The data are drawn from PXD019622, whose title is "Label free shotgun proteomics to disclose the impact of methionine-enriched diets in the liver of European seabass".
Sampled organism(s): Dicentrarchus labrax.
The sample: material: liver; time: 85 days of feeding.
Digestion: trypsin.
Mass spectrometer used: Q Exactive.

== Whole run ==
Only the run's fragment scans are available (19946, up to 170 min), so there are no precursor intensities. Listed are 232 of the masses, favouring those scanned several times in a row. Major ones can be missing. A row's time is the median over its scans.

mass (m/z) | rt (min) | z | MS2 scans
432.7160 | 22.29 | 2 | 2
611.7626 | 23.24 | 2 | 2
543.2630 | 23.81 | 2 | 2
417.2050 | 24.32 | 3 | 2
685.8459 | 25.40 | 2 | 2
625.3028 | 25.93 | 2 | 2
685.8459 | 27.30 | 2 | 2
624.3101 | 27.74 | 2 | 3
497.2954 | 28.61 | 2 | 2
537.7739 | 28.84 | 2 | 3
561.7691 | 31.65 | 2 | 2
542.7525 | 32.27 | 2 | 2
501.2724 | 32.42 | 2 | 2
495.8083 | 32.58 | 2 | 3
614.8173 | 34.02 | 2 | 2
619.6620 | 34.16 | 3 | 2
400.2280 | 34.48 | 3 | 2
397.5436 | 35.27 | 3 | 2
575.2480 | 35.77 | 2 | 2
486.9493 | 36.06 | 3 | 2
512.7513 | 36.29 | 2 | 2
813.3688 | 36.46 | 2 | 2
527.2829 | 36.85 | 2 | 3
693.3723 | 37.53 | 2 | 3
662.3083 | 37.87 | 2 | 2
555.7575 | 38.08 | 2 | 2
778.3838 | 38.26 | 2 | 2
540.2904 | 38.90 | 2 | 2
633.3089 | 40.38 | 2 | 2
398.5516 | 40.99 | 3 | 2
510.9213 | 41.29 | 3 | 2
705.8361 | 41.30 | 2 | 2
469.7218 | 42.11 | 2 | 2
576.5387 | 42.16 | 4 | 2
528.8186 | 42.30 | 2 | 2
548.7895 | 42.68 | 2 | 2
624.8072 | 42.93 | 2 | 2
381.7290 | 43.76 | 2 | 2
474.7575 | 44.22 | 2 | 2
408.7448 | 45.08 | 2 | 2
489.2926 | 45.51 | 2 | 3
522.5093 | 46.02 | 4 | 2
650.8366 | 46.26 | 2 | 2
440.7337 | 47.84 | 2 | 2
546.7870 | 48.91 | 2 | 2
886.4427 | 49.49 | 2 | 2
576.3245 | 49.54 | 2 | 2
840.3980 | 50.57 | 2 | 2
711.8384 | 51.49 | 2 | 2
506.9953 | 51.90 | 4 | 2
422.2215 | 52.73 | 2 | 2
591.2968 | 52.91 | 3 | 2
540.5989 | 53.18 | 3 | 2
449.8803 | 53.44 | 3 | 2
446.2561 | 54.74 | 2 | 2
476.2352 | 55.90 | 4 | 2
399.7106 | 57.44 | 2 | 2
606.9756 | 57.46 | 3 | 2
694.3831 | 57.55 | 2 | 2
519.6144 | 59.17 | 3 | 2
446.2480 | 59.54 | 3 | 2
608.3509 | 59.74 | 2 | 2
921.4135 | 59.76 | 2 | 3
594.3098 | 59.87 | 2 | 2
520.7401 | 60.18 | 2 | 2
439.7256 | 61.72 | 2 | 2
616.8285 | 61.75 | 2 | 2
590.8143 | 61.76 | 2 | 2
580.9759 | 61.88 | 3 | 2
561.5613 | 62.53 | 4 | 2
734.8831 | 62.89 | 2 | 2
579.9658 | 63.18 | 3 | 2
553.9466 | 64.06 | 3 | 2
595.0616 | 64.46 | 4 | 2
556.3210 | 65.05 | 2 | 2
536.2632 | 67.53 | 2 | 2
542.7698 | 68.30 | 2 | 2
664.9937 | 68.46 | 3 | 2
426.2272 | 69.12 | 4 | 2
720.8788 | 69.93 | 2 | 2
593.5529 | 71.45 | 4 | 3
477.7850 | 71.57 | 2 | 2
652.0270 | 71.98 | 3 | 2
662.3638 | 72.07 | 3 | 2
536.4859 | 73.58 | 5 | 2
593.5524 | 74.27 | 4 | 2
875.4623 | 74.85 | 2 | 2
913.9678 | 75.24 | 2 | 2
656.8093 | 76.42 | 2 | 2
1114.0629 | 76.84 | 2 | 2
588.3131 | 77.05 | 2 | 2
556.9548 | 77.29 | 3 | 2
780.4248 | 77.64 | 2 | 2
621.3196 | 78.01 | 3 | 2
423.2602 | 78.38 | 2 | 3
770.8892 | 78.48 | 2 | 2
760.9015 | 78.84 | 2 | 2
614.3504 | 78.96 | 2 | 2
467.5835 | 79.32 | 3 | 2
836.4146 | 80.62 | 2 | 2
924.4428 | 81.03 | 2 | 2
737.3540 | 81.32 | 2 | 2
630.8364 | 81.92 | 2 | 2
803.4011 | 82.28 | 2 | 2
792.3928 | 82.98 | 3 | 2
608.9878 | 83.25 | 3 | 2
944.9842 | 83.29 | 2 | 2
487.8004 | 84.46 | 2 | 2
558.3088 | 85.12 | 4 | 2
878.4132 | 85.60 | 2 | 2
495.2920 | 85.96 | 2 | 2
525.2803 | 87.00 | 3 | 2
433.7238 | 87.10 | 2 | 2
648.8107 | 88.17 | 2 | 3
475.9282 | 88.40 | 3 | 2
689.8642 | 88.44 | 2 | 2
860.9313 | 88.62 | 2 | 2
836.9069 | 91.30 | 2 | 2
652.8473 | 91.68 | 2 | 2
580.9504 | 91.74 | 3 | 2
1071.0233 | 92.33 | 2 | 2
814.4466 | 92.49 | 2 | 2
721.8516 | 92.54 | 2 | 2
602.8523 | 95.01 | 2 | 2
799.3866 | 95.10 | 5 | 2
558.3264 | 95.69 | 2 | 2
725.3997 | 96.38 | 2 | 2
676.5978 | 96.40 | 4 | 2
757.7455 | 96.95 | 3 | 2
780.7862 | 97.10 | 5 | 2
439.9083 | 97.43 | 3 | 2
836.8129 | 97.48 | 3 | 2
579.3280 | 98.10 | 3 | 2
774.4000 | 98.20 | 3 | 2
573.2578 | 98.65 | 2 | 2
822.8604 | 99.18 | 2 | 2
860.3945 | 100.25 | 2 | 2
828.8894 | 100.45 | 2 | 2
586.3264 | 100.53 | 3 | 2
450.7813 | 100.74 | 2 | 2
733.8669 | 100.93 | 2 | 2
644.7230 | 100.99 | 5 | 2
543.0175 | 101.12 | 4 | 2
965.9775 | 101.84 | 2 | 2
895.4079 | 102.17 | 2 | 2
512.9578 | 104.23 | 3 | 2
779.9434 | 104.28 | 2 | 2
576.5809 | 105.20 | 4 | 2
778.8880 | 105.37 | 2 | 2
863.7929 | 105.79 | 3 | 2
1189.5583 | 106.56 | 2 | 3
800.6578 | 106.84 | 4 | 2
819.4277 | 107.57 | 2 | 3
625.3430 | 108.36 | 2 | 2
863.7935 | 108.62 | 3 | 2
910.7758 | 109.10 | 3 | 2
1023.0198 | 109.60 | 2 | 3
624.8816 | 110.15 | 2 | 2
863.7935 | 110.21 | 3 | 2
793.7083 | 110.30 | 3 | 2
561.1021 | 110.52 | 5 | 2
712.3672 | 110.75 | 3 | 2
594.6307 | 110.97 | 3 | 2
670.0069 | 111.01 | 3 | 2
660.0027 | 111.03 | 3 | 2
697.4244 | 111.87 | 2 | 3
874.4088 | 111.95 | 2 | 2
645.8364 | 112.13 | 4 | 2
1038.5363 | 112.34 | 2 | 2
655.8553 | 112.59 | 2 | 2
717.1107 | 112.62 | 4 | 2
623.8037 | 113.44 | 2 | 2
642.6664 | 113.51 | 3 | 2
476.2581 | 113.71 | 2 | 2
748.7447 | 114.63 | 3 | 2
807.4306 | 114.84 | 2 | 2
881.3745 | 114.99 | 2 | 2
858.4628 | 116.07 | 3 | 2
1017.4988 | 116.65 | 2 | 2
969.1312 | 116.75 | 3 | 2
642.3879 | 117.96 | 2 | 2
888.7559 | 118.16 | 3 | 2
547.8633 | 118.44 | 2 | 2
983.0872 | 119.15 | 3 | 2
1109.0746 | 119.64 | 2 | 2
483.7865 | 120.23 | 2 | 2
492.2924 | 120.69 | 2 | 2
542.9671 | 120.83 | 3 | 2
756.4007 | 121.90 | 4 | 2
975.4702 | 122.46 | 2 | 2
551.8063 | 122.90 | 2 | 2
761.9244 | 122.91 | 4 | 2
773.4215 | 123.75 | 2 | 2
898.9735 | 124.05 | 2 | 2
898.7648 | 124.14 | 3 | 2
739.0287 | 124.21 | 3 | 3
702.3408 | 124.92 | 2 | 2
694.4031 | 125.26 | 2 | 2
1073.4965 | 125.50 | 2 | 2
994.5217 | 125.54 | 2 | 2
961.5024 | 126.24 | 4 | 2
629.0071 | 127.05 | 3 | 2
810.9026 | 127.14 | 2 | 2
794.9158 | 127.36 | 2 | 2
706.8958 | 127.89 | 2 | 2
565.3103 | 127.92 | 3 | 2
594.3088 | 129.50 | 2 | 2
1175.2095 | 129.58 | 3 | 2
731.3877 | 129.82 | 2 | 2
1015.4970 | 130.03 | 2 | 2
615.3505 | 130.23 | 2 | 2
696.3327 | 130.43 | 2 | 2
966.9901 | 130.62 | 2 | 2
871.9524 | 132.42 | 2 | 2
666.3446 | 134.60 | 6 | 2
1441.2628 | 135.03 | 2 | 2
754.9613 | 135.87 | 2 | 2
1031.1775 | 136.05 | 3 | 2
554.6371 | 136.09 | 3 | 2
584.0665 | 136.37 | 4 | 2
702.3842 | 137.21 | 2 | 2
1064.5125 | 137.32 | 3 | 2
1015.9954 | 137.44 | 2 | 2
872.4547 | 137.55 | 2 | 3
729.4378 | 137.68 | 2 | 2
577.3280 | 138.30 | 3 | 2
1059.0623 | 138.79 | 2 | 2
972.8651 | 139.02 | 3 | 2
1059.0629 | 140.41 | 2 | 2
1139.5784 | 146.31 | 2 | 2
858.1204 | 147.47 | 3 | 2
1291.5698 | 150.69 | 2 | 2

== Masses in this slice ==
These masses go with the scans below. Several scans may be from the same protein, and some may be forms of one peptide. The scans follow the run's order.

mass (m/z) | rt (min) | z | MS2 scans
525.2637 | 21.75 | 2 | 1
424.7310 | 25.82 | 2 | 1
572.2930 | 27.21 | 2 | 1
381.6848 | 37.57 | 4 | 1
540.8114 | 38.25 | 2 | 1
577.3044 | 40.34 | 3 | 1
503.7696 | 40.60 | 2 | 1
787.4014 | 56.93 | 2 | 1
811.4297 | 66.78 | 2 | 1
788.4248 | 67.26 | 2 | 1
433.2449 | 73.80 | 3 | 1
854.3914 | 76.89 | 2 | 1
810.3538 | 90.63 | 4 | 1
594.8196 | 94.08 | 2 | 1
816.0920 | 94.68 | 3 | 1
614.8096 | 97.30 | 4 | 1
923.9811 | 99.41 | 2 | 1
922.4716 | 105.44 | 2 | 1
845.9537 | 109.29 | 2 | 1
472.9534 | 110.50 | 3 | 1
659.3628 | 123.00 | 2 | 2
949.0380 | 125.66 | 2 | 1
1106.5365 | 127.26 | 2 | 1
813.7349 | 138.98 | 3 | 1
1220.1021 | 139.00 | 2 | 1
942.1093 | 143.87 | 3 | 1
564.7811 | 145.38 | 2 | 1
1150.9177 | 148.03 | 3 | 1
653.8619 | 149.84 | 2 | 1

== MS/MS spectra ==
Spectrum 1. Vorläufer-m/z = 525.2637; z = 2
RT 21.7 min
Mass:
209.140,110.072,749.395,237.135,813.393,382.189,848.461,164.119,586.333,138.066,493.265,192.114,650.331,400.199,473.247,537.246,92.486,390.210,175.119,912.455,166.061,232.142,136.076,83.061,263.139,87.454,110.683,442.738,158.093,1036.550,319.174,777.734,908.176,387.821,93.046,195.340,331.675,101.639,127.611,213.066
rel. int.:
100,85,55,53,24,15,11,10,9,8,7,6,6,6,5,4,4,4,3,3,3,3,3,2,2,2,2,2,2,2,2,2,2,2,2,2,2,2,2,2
Ion assignments: {"175.119": "y1", "232.142": "y2", "319.174": "y3", "390.210": "y4", "537.246": "y5", "650.331": "y6", "813.393": "y7", "912.455": "y8", "237.135": "b2", "400.199": "b3", "158.093": "y1-NH3", "473.247": "y5-CH4SO", "586.333": "y6-CH4SO", "749.395": "y7-CH4SO", "848.461": "y8-CH4SO", "382.189": "b3-H2O", "209.140": "a2", "493.265": "precursor-CH4SO^2+", "263.139": "int(VY)", "110.072": "imm H", "136.076": "imm Y"}
Candidates:
* HVYLM(ox)ASGR - 99%
Protein: Aspartate aminotransferase (A0A8C4DXH3)

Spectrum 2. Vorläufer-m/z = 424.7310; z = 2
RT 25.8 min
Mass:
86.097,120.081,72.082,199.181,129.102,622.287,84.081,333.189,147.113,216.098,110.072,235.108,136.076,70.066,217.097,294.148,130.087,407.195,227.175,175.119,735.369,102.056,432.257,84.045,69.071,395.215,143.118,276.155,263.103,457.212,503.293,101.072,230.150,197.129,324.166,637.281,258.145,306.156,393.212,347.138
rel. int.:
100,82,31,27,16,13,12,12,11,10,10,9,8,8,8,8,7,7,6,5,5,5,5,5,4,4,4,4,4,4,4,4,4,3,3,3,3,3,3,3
Ion assignments: {"147.113": "y1", "276.155": "y2", "407.195": "y3", "622.287": "y5", "735.369": "y6", "227.175": "b2", "129.102": "y1-H2O", "130.087": "y1-NH3", "258.145": "y2-H2O", "199.181": "a2", "347.138": "int(SQM)", "84.045": "imm E-H2O", "84.081": "imm K-NH3", "86.097": "imm L/I", "101.072": "imm Q", "102.056": "imm E"}
Candidates:
* ILSQMEK - 98%
Protein: Aspartate aminotransferase (A0A8C4DXH3)

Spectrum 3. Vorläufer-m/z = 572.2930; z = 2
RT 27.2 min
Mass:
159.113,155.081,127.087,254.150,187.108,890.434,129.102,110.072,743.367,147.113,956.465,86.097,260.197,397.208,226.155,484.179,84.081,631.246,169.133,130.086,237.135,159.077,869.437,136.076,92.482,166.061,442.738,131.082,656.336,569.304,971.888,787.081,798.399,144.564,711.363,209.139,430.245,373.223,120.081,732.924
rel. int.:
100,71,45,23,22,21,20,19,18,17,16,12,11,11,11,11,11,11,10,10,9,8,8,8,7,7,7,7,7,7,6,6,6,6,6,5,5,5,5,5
Ion assignments: {"147.113": "y1", "397.208": "y3", "711.363": "y6", "798.399": "y7", "869.437": "y8", "956.465": "y9", "187.108": "b2", "129.102": "y1-H2O", "130.086": "y1-NH3", "159.113": "a2", "84.081": "imm K-NH3", "86.097": "imm L/I", "136.076": "imm Y"}
Candidates:
* SVSASNSISYK picked at isotope +1 - 90%
Protein: DENN domain-containing protein 4C (A0A8C4I0J6)

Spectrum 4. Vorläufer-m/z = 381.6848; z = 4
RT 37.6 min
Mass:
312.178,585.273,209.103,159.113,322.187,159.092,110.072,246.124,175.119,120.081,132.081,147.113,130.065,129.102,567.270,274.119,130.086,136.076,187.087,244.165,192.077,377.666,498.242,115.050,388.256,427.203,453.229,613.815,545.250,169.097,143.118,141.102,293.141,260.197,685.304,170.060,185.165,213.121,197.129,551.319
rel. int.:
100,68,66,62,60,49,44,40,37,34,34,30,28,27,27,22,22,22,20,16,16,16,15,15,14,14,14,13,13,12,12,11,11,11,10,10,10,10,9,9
Ion assignments: {"175.119": "y1", "312.178": "y2", "427.203": "y3", "498.242": "y4", "585.273": "y5", "293.141": "y5^2+", "209.103": "b2", "322.187": "b3", "453.229": "b4", "567.270": "b5", "377.666": "y6-NH3^2+", "246.124": "int(SW-CO)", "274.119": "int(SW)", "110.072": "imm H", "159.092": "imm W"}
Candidates:
* AHIMNVSWSADHR - 99%
Protein: Dihydrolipoamide acetyltransferase component of pyruvate dehydrogenase complex (dbt, A0A8C4DXP5)

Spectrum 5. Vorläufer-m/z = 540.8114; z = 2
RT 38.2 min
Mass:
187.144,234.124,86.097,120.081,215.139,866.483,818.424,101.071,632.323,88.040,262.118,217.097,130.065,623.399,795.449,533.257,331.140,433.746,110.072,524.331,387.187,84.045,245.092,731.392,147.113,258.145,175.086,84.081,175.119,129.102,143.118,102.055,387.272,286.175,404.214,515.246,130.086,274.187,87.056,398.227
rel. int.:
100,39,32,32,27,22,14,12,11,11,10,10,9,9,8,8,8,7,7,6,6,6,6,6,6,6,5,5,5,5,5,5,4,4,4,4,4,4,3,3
Ion assignments: {"175.119": "y1", "274.187": "y2", "387.272": "y3", "524.331": "y4", "623.399": "y5", "795.449": "y7", "398.227": "y7^2+", "866.483": "y8", "433.746": "y8^2+", "215.139": "b2", "286.175": "b3", "187.144": "a2", "86.097": "imm L/I", "88.040": "imm D", "110.072": "imm H"}
Candidates:
* TLAGDVHIVR - 99%
Protein: Vacuolar protein sorting-associated protein 29 (vps29, A0A8C4DT11)
Probably mixed in: NFSVVEQEK [z=2] - y1 147.113, b2 262.118, y3 404.214, y4 533.257, y5 632.323, y6 731.392, y7 818.424

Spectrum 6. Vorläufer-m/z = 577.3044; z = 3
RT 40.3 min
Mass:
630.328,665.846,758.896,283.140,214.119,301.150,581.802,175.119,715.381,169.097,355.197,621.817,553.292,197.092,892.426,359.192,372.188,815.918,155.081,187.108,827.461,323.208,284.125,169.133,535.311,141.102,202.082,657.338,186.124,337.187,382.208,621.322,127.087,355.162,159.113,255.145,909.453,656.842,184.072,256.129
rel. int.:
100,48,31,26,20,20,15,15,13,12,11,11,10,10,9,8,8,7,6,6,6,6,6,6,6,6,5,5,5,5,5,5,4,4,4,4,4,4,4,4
Ion assignments: {"175.119": "y1", "535.311": "y4", "909.453": "y8", "553.292": "y10^2+", "581.802": "y11^2+", "630.328": "y12^2+", "665.846": "y13^2+", "715.381": "y14^2+", "758.896": "y15^2+", "815.918": "y16^2+", "214.119": "b2", "301.150": "b3", "892.426": "y8-NH3", "621.322": "y12-H2O^2+", "621.817": "y12-NH3^2+", "656.842": "y13-H2O^2+", "657.338": "y13-NH3^2+", "197.092": "b2-NH3", "283.140": "b3-H2O", "284.125": "b3-NH3", "382.208": "b4-H2O", "186.124": "a2", "127.087": "int(PG-CO)", "141.102": "int(AP-CO)", "155.081": "int(PG)", "159.113": "int(SV-CO)", "169.097": "int(AP)", "184.072": "int(NS-H2O)", "187.108": "int(SV)", "202.082": "int(NS)", "355.197": "int(SVAP)", "372.188": "int(NSVA)"}
Candidates:
* VNSVAPGPVSGTEGFRR - 99%
Protein: Peroxisomal 2,4-dienoyl-CoA reductase [(3E)-enoyl-CoA-producing] (decr2, A0A8C4GJ35)

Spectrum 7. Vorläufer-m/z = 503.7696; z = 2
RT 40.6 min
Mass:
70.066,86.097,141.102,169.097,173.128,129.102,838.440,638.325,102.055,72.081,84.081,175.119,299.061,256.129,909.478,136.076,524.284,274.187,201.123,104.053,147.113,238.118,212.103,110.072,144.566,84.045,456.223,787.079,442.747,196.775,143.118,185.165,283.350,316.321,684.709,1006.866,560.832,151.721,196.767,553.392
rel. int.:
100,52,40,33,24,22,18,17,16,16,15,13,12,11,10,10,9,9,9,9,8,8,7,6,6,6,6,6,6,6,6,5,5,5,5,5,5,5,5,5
Ion assignments: {"175.119": "y1", "274.187": "y2", "524.284": "y4", "638.325": "y5", "838.440": "y7", "909.478": "y8", "169.097": "b2", "256.129": "b3", "238.118": "b3-H2O", "141.102": "a2", "173.128": "int(SL-CO)", "201.123": "int(SL)", "70.066": "imm P", "72.081": "imm V", "86.097": "imm L/I", "136.076": "imm Y"}
Candidates:
* PASLNSYVR - 99%
Protein: trypsin (LOC127366573, A0A8C4F9G2)

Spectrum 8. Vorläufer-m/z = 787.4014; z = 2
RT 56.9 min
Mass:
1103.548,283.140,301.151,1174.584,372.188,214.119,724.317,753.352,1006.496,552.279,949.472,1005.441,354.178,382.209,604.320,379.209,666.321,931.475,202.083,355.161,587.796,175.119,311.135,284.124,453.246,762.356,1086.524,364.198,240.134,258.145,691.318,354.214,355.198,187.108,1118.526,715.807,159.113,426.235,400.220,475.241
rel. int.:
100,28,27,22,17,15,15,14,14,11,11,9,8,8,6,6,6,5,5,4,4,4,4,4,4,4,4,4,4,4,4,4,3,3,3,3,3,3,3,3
Against scan 6, the neutral mass is about 156.10 Da lighter. Recurring here: that scan's b2, b3 and y1. Shifted by that mass, divided by the ion's charge: scan 6's y4 to 379.209 (y3 here), y8 to 753.352 (y7 here), y10^2+ to 475.241 (y9^2+ here), y12^2+ to 552.279 (y11^2+ here), y13^2+ to 587.796 (y12^2+ here).
Ion assignments: {"175.119": "y1", "379.209": "y3", "666.321": "y6", "753.352": "y7", "949.472": "y9", "475.241": "y9^2+", "1006.496": "y10", "1103.548": "y11", "552.279": "y11^2+", "1174.584": "y12", "587.796": "y12^2+", "214.119": "b2", "301.151": "b3", "400.220": "b4", "1086.524": "y11-NH3", "283.140": "b3-H2O", "284.124": "b3-NH3", "382.209": "b4-H2O", "453.246": "b5-H2O", "159.113": "int(SV-CO)", "187.108": "int(SV)", "202.083": "int(NS)", "355.198": "int(SVAP)", "372.188": "int(NSVA)"}
Candidates:
* VNSVAPGPVSGTEGFR - 99%
Protein: Peroxisomal 2,4-dienoyl-CoA reductase [(3E)-enoyl-CoA-producing] (decr2, A0A8C4GJ35)
Probably mixed in: LSGAQINEAGC(cam)DLAR [z=2] - b3 258.145, y6 691.318, y7 762.356, y9 1005.441, y10 1118.526

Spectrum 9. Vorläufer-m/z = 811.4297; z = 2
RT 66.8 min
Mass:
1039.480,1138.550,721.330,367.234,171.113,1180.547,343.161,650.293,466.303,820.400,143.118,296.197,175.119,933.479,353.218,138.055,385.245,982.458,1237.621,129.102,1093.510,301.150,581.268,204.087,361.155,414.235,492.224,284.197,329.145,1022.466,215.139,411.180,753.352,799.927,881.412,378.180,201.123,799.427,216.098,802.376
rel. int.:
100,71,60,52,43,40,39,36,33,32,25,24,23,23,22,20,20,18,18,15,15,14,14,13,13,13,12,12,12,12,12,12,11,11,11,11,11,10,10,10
Ion assignments: {"175.119": "y1", "581.268": "y4", "753.352": "y6", "881.412": "y7", "982.458": "y8", "1039.480": "y9", "1138.550": "y10", "1237.621": "y11", "171.113": "b2", "284.197": "b3", "385.245": "b4", "367.234": "b4-H2O", "466.303": "b5-H2O", "143.118": "a2", "201.123": "int(TV)", "215.139": "int(LT)", "301.150": "int(QTA)"}
Candidates:
* AVLTVVGTQTAYQDR - 99%
Protein: Collagen type VI alpha 6 chain (LOC127362922, A0A8P4GET1)
Probably mixed in: LGGDVSC(cam)LVAGTNC(cam)AK [z=2] - b4 343.161, y3 378.180, y4 492.224, y6 650.293, y7 721.330, b8 802.376, y8 820.400, y9 933.479, y10 1093.510, y11 1180.547

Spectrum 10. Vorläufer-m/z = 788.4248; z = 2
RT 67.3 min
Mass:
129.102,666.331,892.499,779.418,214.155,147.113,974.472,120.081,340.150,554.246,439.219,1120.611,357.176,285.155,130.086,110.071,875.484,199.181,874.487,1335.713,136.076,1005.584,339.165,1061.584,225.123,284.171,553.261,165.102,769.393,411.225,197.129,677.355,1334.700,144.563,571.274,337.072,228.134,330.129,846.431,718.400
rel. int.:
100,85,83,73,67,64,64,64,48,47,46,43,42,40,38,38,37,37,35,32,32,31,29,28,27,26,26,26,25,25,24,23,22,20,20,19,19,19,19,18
Ion assignments: {"147.113": "y1", "284.171": "y2", "666.331": "y6", "779.418": "y7", "892.499": "y8", "1005.584": "y9", "1120.611": "y10", "1334.700": "y12", "357.176": "b3", "571.274": "b5", "129.102": "y1-H2O", "130.086": "y1-NH3", "874.487": "y8-H2O", "225.123": "b2-NH3", "339.165": "b3-H2O", "340.150": "b3-NH3", "439.219": "b4-NH3", "553.261": "b5-H2O", "554.246": "b5-NH3", "214.155": "a2", "330.129": "int(DVD)", "110.071": "imm H", "875.484": "y8-H2O M+1", "1335.713": "y12 M+1"}
Candidates:
* QLDVDILISGHTHK - 99%
Protein: Vacuolar protein sorting-associated protein 29 (vps29, A0A8C4DT11)

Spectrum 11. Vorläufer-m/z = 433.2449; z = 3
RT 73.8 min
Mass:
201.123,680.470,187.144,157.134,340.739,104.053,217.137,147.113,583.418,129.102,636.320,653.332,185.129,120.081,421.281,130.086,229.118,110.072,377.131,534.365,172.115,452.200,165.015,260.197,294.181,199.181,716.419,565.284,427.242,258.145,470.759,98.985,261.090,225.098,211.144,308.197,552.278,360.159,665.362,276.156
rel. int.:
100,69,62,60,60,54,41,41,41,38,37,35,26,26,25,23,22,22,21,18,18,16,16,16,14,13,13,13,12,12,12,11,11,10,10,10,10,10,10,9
Ion assignments: {"147.113": "y1", "276.156": "y2", "716.419": "y6", "427.242": "y7^2+", "470.759": "y8^2+", "129.102": "y1-H2O", "130.086": "y1-NH3", "258.145": "y2-H2O", "217.137": "a2", "104.053": "imm M", "110.072": "imm H"}
Candidates:
* MLLSHVDLIEK - 99%
Protein: DNA-directed RNA polymerases I, II, and III subunit RPABC5 (polr2l, A0A8P4K1P9)

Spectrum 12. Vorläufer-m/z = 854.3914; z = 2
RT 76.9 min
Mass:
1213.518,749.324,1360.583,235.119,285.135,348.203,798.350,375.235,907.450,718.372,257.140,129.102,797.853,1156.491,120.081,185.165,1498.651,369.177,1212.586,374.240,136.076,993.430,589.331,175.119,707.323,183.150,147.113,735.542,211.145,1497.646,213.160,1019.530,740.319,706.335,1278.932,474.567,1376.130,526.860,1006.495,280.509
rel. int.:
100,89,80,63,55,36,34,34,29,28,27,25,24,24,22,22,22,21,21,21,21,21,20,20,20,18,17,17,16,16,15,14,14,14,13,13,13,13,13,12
Ion assignments: {"175.119": "y1", "375.235": "y3", "589.331": "y5", "718.372": "y6", "993.430": "y8", "1156.491": "y9", "1213.518": "y10", "1360.583": "y11", "1497.646": "y12", "749.324": "y12^2+", "797.853": "y13^2+", "211.145": "b2", "348.203": "b3", "740.319": "y12-H2O^2+", "183.150": "a2", "235.119": "int(PH)", "257.140": "int(HF-CO)", "285.135": "int(HF)", "120.081": "imm F", "136.076": "imm Y", "798.350": "y13^2+ M+1", "1498.651": "y12 M+1"}
Candidates:
* IPHFGYC(cam)DEVDLSR - 99%
Protein: Dihydrolipoamide acetyltransferase component of pyruvate dehydrogenase complex (dbt, A0A8C4DXP5)

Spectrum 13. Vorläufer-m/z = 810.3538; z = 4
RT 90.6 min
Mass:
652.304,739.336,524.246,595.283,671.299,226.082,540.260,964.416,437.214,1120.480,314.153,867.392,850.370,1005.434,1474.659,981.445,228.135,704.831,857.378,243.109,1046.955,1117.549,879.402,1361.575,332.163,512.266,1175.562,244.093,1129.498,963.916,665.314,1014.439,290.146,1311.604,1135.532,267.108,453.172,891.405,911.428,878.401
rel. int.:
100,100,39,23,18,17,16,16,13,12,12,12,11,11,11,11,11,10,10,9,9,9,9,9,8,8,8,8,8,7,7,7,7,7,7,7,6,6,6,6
Ion assignments: {"290.146": "y2", "437.214": "y3", "524.246": "y4", "595.283": "y5", "652.304": "y6", "739.336": "y7", "867.392": "y8", "981.445": "y9", "332.163": "b3", "540.260": "b5", "671.299": "b6", "857.378": "b7", "1361.575": "b11", "1474.659": "b12", "963.916": "b16^2+", "1014.439": "b17^2+", "850.370": "y8-NH3", "964.416": "y9-NH3", "314.153": "b3-H2O", "1005.434": "b17-H2O^2+", "1120.480": "b19-H2O^2+", "512.266": "a5", "226.082": "int(EN-H2O)", "243.109": "int(NQ)", "244.093": "int(EN)", "267.108": "int(HE)", "453.172": "int(HEAD)"}
Candidates:
* MTVAHMWFDNQIHEADTTENQSGASFDR - 99%
Protein: Sodium/potassium-transporting ATPase subunit alpha (A0A0H4U807)

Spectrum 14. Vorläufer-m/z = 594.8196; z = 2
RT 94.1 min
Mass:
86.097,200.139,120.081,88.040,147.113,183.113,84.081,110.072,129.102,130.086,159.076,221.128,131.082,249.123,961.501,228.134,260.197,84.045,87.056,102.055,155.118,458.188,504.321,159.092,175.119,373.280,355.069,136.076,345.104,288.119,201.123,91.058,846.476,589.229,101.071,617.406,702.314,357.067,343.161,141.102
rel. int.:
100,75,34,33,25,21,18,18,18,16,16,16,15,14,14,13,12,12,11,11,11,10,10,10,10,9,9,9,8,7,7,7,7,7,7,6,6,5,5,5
Ion assignments: {"147.113": "y1", "260.197": "y2", "373.280": "y3", "504.321": "y4", "617.406": "y5", "846.476": "y7", "961.501": "y8", "228.134": "b2", "343.161": "b3", "129.102": "y1-H2O", "130.086": "y1-NH3", "87.056": "a1", "200.139": "a2", "345.104": "int(DND)", "458.188": "int(LDND)", "84.081": "imm K-NH3", "86.097": "imm L/I", "88.040": "imm D"}
Candidates:
* NLDNDIMLIK - 65%
* NIDNDIMLIK - 35%
Protein: trypsin (LOC127366573, A0A8C4F9G2)

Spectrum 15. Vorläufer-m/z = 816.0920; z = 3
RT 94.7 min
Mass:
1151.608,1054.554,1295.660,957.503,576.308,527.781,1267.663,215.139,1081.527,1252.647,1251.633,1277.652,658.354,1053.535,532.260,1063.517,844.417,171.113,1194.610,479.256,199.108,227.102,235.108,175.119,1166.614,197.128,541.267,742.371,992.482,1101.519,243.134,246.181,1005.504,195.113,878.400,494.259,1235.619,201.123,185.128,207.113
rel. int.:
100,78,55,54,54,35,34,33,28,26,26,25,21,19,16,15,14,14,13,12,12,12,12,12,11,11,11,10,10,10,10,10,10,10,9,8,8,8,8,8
Ion assignments: {"246.181": "y2", "658.354": "y5", "957.503": "y8", "479.256": "y8^2+", "1054.554": "y9", "527.781": "y9^2+", "1151.608": "y10", "576.308": "y10^2+", "1252.647": "y11", "243.134": "b2", "742.371": "b6", "1081.527": "b10", "541.267": "b10^2+", "1194.610": "b11", "1295.660": "b12", "1235.619": "y11-NH3", "992.482": "b9-H2O", "1063.517": "b10-H2O", "532.260": "b10-H2O^2+", "1277.652": "b12-H2O", "215.139": "a2", "1053.535": "a10", "1166.614": "a11", "1267.663": "a12", "171.113": "int(TP-CO)", "185.128": "int(AL)", "195.113": "int(PP)", "199.108": "int(TP)", "227.102": "int(PE)", "494.259": "int(PPPTT)"}
Candidates:
* EILDRDGPNALTPPPTTPEWVK - 90%
Protein: Sodium/potassium-transporting ATPase subunit alpha (A0A0H4U807)

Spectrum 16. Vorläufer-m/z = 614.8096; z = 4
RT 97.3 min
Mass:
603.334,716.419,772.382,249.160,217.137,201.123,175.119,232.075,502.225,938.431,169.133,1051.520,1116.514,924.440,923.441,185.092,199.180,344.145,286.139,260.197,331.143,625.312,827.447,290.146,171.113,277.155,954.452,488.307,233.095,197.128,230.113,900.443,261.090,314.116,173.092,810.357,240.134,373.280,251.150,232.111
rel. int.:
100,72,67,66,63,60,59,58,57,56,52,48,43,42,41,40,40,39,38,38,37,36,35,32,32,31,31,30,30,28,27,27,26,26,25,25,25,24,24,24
Ion assignments: {"260.197": "y2", "373.280": "y3", "488.307": "y4", "603.334": "y5", "716.419": "y6", "232.075": "b2", "331.143": "b3", "810.357": "b8", "923.441": "b9", "827.447": "y7-NH3", "344.145": "int(LDD)", "924.440": "b9 M+1"}
Candidates:
* AC(cam)VVHGGELKEMTAEQLDDILK - 90%
Protein: Sodium/potassium-transporting ATPase subunit alpha (A0A0H4U807)

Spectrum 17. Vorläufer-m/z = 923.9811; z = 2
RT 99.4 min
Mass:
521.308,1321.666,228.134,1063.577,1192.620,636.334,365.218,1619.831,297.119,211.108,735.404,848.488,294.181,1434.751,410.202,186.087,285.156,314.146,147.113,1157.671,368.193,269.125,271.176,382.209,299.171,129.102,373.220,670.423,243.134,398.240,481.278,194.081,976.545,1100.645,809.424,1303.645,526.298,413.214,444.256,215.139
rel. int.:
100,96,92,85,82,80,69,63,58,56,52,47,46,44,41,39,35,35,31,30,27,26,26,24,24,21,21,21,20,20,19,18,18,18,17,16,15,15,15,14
Ion assignments: {"147.113": "y1", "294.181": "y2", "365.218": "y3", "521.308": "y5", "636.334": "y6", "735.404": "y7", "848.488": "y8", "976.545": "y9", "1063.577": "y10", "1192.620": "y11", "1321.666": "y12", "1434.751": "y13", "1619.831": "y16", "228.134": "b2", "285.156": "b3", "413.214": "b5", "526.298": "b6", "129.102": "y1-H2O", "1303.645": "y12-H2O", "211.108": "b2-NH3", "186.087": "int(QG)", "215.139": "int(LE-CO)", "243.134": "int(LE)", "299.171": "int(GGAL)", "314.146": "int(QGGA)"}
Candidates:
* VQGGALEESQLVDGVAFK - 99%
Protein: T-complex protein 1 subunit eta (cct7, A0A8P4K0K2)

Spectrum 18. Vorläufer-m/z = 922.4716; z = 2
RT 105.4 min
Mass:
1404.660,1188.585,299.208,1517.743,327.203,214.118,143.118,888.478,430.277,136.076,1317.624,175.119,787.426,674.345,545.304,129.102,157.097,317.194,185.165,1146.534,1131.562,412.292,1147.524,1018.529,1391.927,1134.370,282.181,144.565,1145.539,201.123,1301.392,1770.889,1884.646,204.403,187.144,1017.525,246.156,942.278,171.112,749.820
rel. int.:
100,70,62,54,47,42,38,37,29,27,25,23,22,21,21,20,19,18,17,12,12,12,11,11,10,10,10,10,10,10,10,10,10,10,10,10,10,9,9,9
Ion assignments: {"175.119": "y1", "246.156": "y2", "317.194": "y3", "430.277": "y4", "545.304": "y5", "674.345": "y6", "787.426": "y7", "888.478": "y8", "1017.525": "y9", "1131.562": "y10", "1188.585": "y11", "1317.624": "y12", "1404.660": "y13", "1517.743": "y14", "157.097": "b2", "214.118": "b3", "327.203": "b4", "129.102": "a2", "299.208": "a4", "143.118": "int(GI-CO)", "171.112": "int(GI)", "201.123": "int(IS)", "1018.529": "y9 M+1"}
Candidates:
* GVGIISEGNETIEDIAAR - 99%
Protein: a variant or close relative of Sodium/potassium-transporting ATPase subunit alpha (A0A0H4U807)

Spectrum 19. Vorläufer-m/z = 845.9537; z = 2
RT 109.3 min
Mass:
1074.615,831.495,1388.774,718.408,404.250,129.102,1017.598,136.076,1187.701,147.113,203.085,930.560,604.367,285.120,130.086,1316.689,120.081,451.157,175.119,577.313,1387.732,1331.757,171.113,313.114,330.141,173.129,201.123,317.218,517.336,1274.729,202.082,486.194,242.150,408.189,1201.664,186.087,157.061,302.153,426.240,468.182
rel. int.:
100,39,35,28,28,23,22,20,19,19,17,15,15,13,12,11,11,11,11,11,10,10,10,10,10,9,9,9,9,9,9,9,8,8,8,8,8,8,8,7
Ion assignments: {"147.113": "y1", "317.218": "y3", "404.250": "y4", "517.336": "y5", "604.367": "y6", "718.408": "y7", "831.495": "y8", "930.560": "y9", "1017.598": "y10", "1074.615": "y11", "1187.701": "y12", "1274.729": "y13", "1331.757": "y14", "1388.774": "y15", "129.102": "y1-H2O", "130.086": "y1-NH3", "157.061": "b2-H2O", "285.120": "b3-H2O", "486.194": "b6-H2O", "171.113": "int(LG)", "173.129": "int(SL-CO)", "186.087": "int(QG)", "201.123": "int(SL)", "202.082": "int(NS)", "330.141": "int(SQGG)"}
Candidates:
* SSQGGSLGSVINSISGIK - 99%
Protein: DENN domain-containing protein 4C (A0A8C4I0J6)

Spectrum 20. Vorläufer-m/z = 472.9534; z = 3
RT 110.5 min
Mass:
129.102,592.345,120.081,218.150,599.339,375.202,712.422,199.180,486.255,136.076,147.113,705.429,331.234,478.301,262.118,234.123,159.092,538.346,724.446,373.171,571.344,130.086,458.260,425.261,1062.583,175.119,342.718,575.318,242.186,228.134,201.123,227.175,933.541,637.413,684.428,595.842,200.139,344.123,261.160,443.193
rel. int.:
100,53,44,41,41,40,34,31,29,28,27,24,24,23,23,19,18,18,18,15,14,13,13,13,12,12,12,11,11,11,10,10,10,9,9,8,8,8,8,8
Ion assignments: {"147.113": "y1", "218.150": "y2", "331.234": "y3", "478.301": "y4", "592.345": "y5", "705.429": "y6", "933.541": "y8", "1062.583": "y9", "595.842": "y10^2+", "227.175": "b2", "599.339": "b5", "712.422": "b6", "129.102": "y1-H2O", "130.086": "y1-NH3", "200.139": "y2-H2O", "201.123": "y2-NH3", "575.318": "y5-NH3", "199.180": "a2", "571.344": "a5", "684.428": "a6", "228.134": "int(LN)", "234.123": "int(NF-CO)", "242.186": "int(LK)", "261.160": "int(FL)", "262.118": "int(NF)", "373.171": "int(KED)", "375.202": "int(LNF)", "486.255": "int(LKED)", "120.081": "imm F"}
Candidates:
* ILKEDILNFLAK - 99%
Protein: Dihydrolipoamide acetyltransferase component of pyruvate dehydrogenase complex (dbt, A0A8C4DXP5)

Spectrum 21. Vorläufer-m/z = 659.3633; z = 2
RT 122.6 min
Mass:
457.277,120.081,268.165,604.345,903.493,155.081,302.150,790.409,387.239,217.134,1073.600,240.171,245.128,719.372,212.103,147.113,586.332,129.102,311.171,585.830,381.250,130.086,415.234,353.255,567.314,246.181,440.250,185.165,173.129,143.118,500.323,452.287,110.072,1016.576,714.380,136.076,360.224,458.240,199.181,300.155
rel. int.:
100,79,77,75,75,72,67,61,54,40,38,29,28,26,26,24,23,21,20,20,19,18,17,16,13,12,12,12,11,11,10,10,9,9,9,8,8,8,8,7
Ion assignments: {"147.113": "y1", "246.181": "y2", "360.224": "y3", "457.277": "y4", "604.345": "y5", "719.372": "y6", "790.409": "y7", "903.493": "y8", "1016.576": "y9", "1073.600": "y10", "585.830": "y11^2+", "245.128": "b2", "302.150": "b3", "415.234": "b4", "714.380": "b7", "129.102": "y1-H2O", "130.086": "y1-NH3", "440.250": "y4-NH3", "217.134": "a2", "387.239": "a4", "155.081": "int(PG)", "212.103": "int(PN)", "268.165": "int(PGI)", "300.155": "int(LAD)", "311.171": "int(PNV)", "381.250": "int(PGIL)", "452.287": "int(PGILA)", "458.240": "int(FPNV)", "567.314": "int(PGILAD)", "120.081": "imm F", "586.332": "y11^2+ M+1"}
Candidates:
* FPGILADFPNVK - 99%
Protein: Glutathione S-transferase (gsta.1, A0A8C4DC55)

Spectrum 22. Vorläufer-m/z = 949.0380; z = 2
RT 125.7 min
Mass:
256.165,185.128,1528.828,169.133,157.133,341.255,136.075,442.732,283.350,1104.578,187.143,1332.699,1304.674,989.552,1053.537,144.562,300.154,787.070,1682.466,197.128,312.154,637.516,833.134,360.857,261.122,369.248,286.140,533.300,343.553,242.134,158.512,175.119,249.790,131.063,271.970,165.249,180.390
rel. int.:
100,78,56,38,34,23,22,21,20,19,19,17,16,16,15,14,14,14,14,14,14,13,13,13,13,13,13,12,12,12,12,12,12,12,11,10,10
Ion assignments: {"989.552": "y9", "1104.578": "y10", "1332.699": "y12", "1528.828": "y14", "185.128": "b2", "256.165": "b3", "369.248": "b4", "157.133": "a2", "341.255": "a4", "169.133": "int(PV-CO)", "197.128": "int(PV)", "312.154": "int(PVD)"}
Candidates:
* AIAIPVDLDSQVNTLSLK - 90%
Protein: Inositol 1,4,5-trisphosphate receptor (itpr2, A0A8C4I555)

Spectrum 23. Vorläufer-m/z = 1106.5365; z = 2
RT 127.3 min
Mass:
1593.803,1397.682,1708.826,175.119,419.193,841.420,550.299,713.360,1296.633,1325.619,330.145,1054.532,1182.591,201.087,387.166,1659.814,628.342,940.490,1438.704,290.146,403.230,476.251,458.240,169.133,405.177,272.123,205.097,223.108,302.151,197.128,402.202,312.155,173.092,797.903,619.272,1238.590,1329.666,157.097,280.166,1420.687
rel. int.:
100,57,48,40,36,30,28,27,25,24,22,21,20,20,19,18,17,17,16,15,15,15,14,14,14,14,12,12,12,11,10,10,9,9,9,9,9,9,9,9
Ion assignments: {"175.119": "y1", "290.146": "y2", "403.230": "y3", "550.299": "y4", "713.360": "y5", "841.420": "y6", "940.490": "y7", "1054.532": "y8", "1182.591": "y9", "1296.633": "y10", "1397.682": "y11", "1593.803": "y13", "1708.826": "y14", "201.087": "b2", "405.177": "b4", "619.272": "b6", "330.145": "b3-H2O", "387.166": "b4-H2O", "173.092": "a2", "157.097": "int(GV)", "169.133": "int(PV-CO)", "197.128": "int(PV)", "205.097": "int(FG)", "272.123": "int(GVD)", "312.155": "int(VDP)", "419.193": "int(FGVD)"}
Candidates:
* EAFGVDPVTNQNVQYFLDR - 99%
Protein: Protein-serine/threonine kinase (A0A8C4GVA5)

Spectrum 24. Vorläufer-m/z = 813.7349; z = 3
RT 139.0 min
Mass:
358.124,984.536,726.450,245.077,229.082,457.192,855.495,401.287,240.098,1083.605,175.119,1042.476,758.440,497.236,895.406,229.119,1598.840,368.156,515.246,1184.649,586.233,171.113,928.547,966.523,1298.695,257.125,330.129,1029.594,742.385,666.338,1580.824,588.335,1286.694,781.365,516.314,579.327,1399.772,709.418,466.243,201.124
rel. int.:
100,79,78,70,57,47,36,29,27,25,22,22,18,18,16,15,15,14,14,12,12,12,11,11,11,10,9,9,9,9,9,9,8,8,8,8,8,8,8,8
Ion assignments: {"175.119": "y1", "401.287": "y3", "516.314": "y4", "726.450": "y6", "855.495": "y7", "984.536": "y8", "1083.605": "y9", "1184.649": "y10", "1298.695": "y11", "229.082": "b2", "358.124": "b3", "457.192": "b4", "586.233": "b5", "709.418": "y6-NH3", "966.523": "y8-H2O", "742.385": "y13-NH3^2+", "1580.824": "y14-NH3", "330.129": "a3", "201.124": "int(TV)", "229.119": "int(EV)", "245.077": "int(DE)", "257.125": "int(QQ)", "515.246": "int(PTTNT)"}
Candidates:
* (ac)-ADEVEQQPTTNTVEEPLDLIR - 99%
Protein: U6 snRNA-associated Sm-like protein LSm3 (LSM3, A0A8P4GUG3)

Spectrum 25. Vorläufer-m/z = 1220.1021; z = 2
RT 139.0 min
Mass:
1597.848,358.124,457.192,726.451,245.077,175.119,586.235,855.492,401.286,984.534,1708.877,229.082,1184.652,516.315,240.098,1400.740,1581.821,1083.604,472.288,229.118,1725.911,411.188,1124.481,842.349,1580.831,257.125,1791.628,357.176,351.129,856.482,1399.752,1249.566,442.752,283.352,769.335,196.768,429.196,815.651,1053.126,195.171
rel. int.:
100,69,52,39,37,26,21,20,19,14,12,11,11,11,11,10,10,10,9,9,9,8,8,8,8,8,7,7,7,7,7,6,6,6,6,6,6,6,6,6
Same neutral mass as scan 24, at another charge and at about the same time. The peaks in common include scan 24's y1, y3, y4, y6, y7, y8, y9 and y10.
Ion assignments: {"175.119": "y1", "401.286": "y3", "516.315": "y4", "726.451": "y6", "855.492": "y7", "984.534": "y8", "1083.604": "y9", "1184.652": "y10", "1399.752": "y12", "1597.848": "y14", "1725.911": "y15", "229.082": "b2", "358.124": "b3", "457.192": "b4", "586.235": "b5", "842.349": "b7", "1708.877": "y15-NH3", "1124.481": "b10-NH3", "429.196": "a4", "229.118": "int(EV)", "245.077": "int(DE)", "257.125": "int(QQ)", "357.176": "int(VEQ)"}
Candidates:
* (ac)-ADEVEQQPTTNTVEEPLDLIR - 99%
Protein: U6 snRNA-associated Sm-like protein LSm3 (LSM3, A0A8P4GUG3)

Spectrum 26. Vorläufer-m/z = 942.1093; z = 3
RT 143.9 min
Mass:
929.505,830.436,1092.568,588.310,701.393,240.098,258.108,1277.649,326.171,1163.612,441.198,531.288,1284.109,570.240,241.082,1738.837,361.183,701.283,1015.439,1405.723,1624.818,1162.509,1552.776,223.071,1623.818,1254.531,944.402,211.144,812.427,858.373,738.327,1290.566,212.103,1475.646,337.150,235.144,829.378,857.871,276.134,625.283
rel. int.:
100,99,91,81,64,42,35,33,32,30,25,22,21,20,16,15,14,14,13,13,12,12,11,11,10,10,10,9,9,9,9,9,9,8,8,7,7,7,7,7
Ion assignments: {"361.183": "y3", "531.288": "y5", "588.310": "y6", "701.393": "y7", "830.436": "y8", "929.505": "y9", "1092.568": "y10", "1163.612": "y11", "1277.649": "y12", "1552.776": "y14", "1623.818": "y15", "1738.837": "y16", "1284.109": "y23^2+", "258.108": "b2", "812.427": "y8-H2O", "240.098": "b2-H2O", "241.082": "b2-NH3", "337.150": "b3-H2O", "1254.531": "b11-H2O", "857.871": "b15-H2O^2+", "211.144": "int(PL)", "276.134": "int(FQ)", "326.171": "int(PLD)", "441.198": "int(PLDD)", "570.240": "int(PLDDE)", "701.283": "int(PLDDEM)", "858.373": "b15-H2O^2+ M+1", "1624.818": "y15 M+1"}
Candidates:
* EQPLDDEMKDAFQNAYVELGGLGER - 99%
Protein: Sodium/potassium-transporting ATPase subunit alpha (A0A0H4U807)

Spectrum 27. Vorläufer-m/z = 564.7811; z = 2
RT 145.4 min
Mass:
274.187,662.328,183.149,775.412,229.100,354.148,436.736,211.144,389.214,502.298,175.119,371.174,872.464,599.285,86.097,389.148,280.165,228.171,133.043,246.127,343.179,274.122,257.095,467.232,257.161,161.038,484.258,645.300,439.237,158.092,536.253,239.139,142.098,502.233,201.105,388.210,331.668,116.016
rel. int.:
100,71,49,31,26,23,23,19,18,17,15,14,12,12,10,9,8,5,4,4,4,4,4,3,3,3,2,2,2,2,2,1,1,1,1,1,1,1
Ion assignments: {"175.119": "y1", "274.187": "y2", "389.214": "y3", "502.298": "y4", "662.328": "y5", "331.668": "y5^2+", "775.412": "y6", "388.210": "y6^2+", "872.464": "y7", "436.736": "y7^2+", "257.095": "b2", "354.148": "b3", "467.232": "b4", "158.092": "y1-NH3", "257.161": "y2-NH3", "645.300": "y5-NH3", "116.016": "a1", "229.100": "a2", "439.237": "a4", "183.149": "int(LP-CO)", "211.144": "int(LP)", "246.127": "int(LC(cam)-CO)", "274.122": "int(LC(cam))", "371.174": "int(PLC(cam))", "389.148": "int(C(cam)ID)", "484.258": "int(LPLC(cam))", "502.233": "int(LC(cam)ID)", "599.285": "int(PLC(cam)ID)", "86.097": "imm L/I", "133.043": "imm C(cam)"}
Candidates:
* C(pyrocam)LPLC(cam)IDVR - 75%
Protein: Peroxisomal 2,4-dienoyl-CoA reductase [(3E)-enoyl-CoA-producing] (decr2, A0A8C4GJ35), if the peptide is right

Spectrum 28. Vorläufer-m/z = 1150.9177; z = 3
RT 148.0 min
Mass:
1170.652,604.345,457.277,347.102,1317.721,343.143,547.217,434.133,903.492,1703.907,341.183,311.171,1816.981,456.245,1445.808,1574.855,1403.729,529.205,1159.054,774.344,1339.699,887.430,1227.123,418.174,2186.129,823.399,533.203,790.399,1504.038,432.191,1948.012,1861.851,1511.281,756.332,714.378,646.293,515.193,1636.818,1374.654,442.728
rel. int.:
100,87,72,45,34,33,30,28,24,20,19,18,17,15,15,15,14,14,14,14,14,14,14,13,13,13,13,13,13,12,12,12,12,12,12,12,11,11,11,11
Compared with scan 21, the neutral mass is about 2133.02 Da heavier. The peaks in common include scan 21's y4, y5 and y8.
Ion assignments: {"457.277": "y4", "604.345": "y5", "903.492": "y8", "1170.652": "y11", "1317.721": "y12", "1445.808": "y13", "1574.855": "y14", "1703.907": "y15", "1816.981": "y16", "1948.012": "y17", "432.191": "b4", "547.217": "b5", "646.293": "b6", "774.344": "b7", "887.430": "b8", "343.143": "b3-H2O", "529.205": "b5-H2O", "756.332": "b7-H2O", "311.171": "int(PNV)", "347.102": "int(C(cam)AD)", "434.133": "int(SC(cam)AD)", "456.245": "int(DVQL)"}
Candidates:
* LSC(cam)ADVQLLEC(cam)TLMLEEKFPGILADFPNVK - 99%
Protein: Glutathione S-transferase (gsta.1, A0A8C4DC55)

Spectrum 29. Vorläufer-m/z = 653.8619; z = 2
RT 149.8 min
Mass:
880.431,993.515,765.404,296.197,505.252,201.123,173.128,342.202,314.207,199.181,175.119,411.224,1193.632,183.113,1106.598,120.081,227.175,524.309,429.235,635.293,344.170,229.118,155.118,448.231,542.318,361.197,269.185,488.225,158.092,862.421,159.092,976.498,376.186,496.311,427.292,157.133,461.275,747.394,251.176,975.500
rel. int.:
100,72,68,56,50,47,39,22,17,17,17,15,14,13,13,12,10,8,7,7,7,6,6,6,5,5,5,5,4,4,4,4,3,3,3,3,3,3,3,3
Ion assignments: {"175.119": "y1", "361.197": "y2", "448.231": "y3", "505.252": "y4", "765.404": "y6", "880.431": "y7", "993.515": "y8", "1106.598": "y9", "1193.632": "y10", "201.123": "b2", "314.207": "b3", "427.292": "b4", "542.318": "b5", "158.092": "y1-NH3", "344.170": "y2-NH3", "488.225": "y4-NH3", "635.293": "y5-NH3", "747.394": "y6-H2O", "862.421": "y7-H2O", "975.500": "y8-H2O", "183.113": "b2-H2O", "296.197": "b3-H2O", "524.309": "b5-H2O", "173.128": "a2", "199.181": "int(IL-CO)", "227.175": "int(IL)", "229.118": "int(LD)", "342.202": "int(ILD)", "376.186": "int(DLF)", "429.235": "int(SILD)", "120.081": "imm F", "159.092": "imm W"}
Candidates:
* LSILDLFGSWR - 99%
Protein: Solute carrier family 22 member 16 (slc22a16, A0A8C4EWZ4)

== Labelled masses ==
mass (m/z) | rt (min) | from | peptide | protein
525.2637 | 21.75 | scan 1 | HVYLM(ox)ASGR | Aspartate aminotransferase (A0A8C4DXH3)
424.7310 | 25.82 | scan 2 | ILSQMEK | Aspartate aminotransferase (A0A8C4DXH3)
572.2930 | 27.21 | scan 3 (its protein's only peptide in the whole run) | SVSASNSISYK picked at isotope +1 | DENN domain-containing protein 4C (A0A8C4I0J6) (rests on one peptide)
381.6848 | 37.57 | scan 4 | AHIMNVSWSADHR | dbt
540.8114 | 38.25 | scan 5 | TLAGDVHIVR | vps29
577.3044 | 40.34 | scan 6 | VNSVAPGPVSGTEGFRR | decr2
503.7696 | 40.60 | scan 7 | PASLNSYVR | trypsin (A0A8C4F9G2)
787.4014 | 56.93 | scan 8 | VNSVAPGPVSGTEGFR | decr2
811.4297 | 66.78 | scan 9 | AVLTVVGTQTAYQDR | Collagen type VI alpha 6 chain (A0A8P4GET1)
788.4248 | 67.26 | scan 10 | QLDVDILISGHTHK | vps29
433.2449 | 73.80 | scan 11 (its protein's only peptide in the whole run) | MLLSHVDLIEK | polr2l (rests on one peptide)
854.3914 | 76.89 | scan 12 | IPHFGYC(cam)DEVDLSR | dbt
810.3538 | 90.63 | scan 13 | MTVAHMWFDNQIHEADTTENQSGASFDR | Sodium/potassium-transporting ATPase subunit alpha (A0A0H4U807)
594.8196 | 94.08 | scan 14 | NLDNDIMLIK (I or L uncertain) | trypsin (A0A8C4F9G2)
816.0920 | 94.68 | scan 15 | EILDRDGPNALTPPPTTPEWVK | Sodium/potassium-transporting ATPase subunit alpha (A0A0H4U807)
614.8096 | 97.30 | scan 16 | AC(cam)VVHGGELKEMTAEQLDDILK | Sodium/potassium-transporting ATPase subunit alpha (A0A0H4U807)
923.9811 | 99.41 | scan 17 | VQGGALEESQLVDGVAFK | cct7
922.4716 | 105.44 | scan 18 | GVGIISEGNETIEDIAAR | a variant or close relative of Sodium/potassium-transporting ATPase subunit alpha (A0A0H4U807)
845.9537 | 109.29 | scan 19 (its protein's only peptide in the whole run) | SSQGGSLGSVINSISGIK | DENN domain-containing protein 4C (A0A8C4I0J6) (rests on one peptide)
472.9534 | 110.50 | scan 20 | ILKEDILNFLAK | dbt
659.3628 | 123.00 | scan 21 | FPGILADFPNVK | gsta.1
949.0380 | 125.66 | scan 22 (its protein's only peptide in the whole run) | AIAIPVDLDSQVNTLSLK | itpr2 (rests on one peptide)
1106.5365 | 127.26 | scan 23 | EAFGVDPVTNQNVQYFLDR | Protein-serine/threonine kinase (A0A8C4GVA5)
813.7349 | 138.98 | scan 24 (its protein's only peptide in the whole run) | (ac)-ADEVEQQPTTNTVEEPLDLIR | LSM3 (rests on one peptide)
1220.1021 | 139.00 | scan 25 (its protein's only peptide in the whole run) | (ac)-ADEVEQQPTTNTVEEPLDLIR | LSM3 (rests on one peptide)
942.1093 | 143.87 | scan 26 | EQPLDDEMKDAFQNAYVELGGLGER | Sodium/potassium-transporting ATPase subunit alpha (A0A0H4U807)
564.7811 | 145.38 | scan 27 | C(pyrocam)LPLC(cam)IDVR (uncertain) | decr2, if the peptide is right
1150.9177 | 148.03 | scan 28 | LSC(cam)ADVQLLEC(cam)TLMLEEKFPGILADFPNVK | gsta.1
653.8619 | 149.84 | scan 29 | LSILDLFGSWR | slc22a16

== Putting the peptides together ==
- Scans 1 and 2: 2 peptides of Aspartate aminotransferase (A0A8C4DXH3). These scans cover residues 269-275 and 364-372 of its 398 residues.
- Scans 3 and 19: 2 peptides of DENN domain-containing protein 4C (A0A8C4I0J6). These scans cover residues 186-196 and 1318-1335 of its 1893 residues.
- Scans 4, 12 and 20: 3 peptides of Dihydrolipoamide acetyltransferase component of pyruvate dehydrogenase complex (dbt, A0A8C4DXP5). These scans cover residues 202-213, 287-300 and 455-467 of its 496 residues.
- Scans 5 and 10: 2 peptides of Vacuolar protein sorting-associated protein 29 (vps29, A0A8C4DT11). These scans cover residues 92-101 and 146-159 of its 223 residues.
- Scans 6 and 8: 2 peptides of Peroxisomal 2,4-dienoyl-CoA reductase [(3E)-enoyl-CoA-producing] (decr2, A0A8C4GJ35). These scans cover residues 210-226 of its 300 residues. Scan 27 may belong here too.
- Scans 7 and 14: 2 peptides of trypsin (LOC127366573, A0A8C4F9G2). These scans cover residues 104-113 and 117-125 of its 247 residues.
- Scans 13, 15, 16, 18 and 26: 5 peptides of Sodium/potassium-transporting ATPase subunit alpha (A0A0H4U807) or of its close relatives.
- Scans 21 and 28: 2 peptides of Glutathione S-transferase (gsta.1, A0A8C4DC55). These scans cover residues 149-178 of its 223 residues.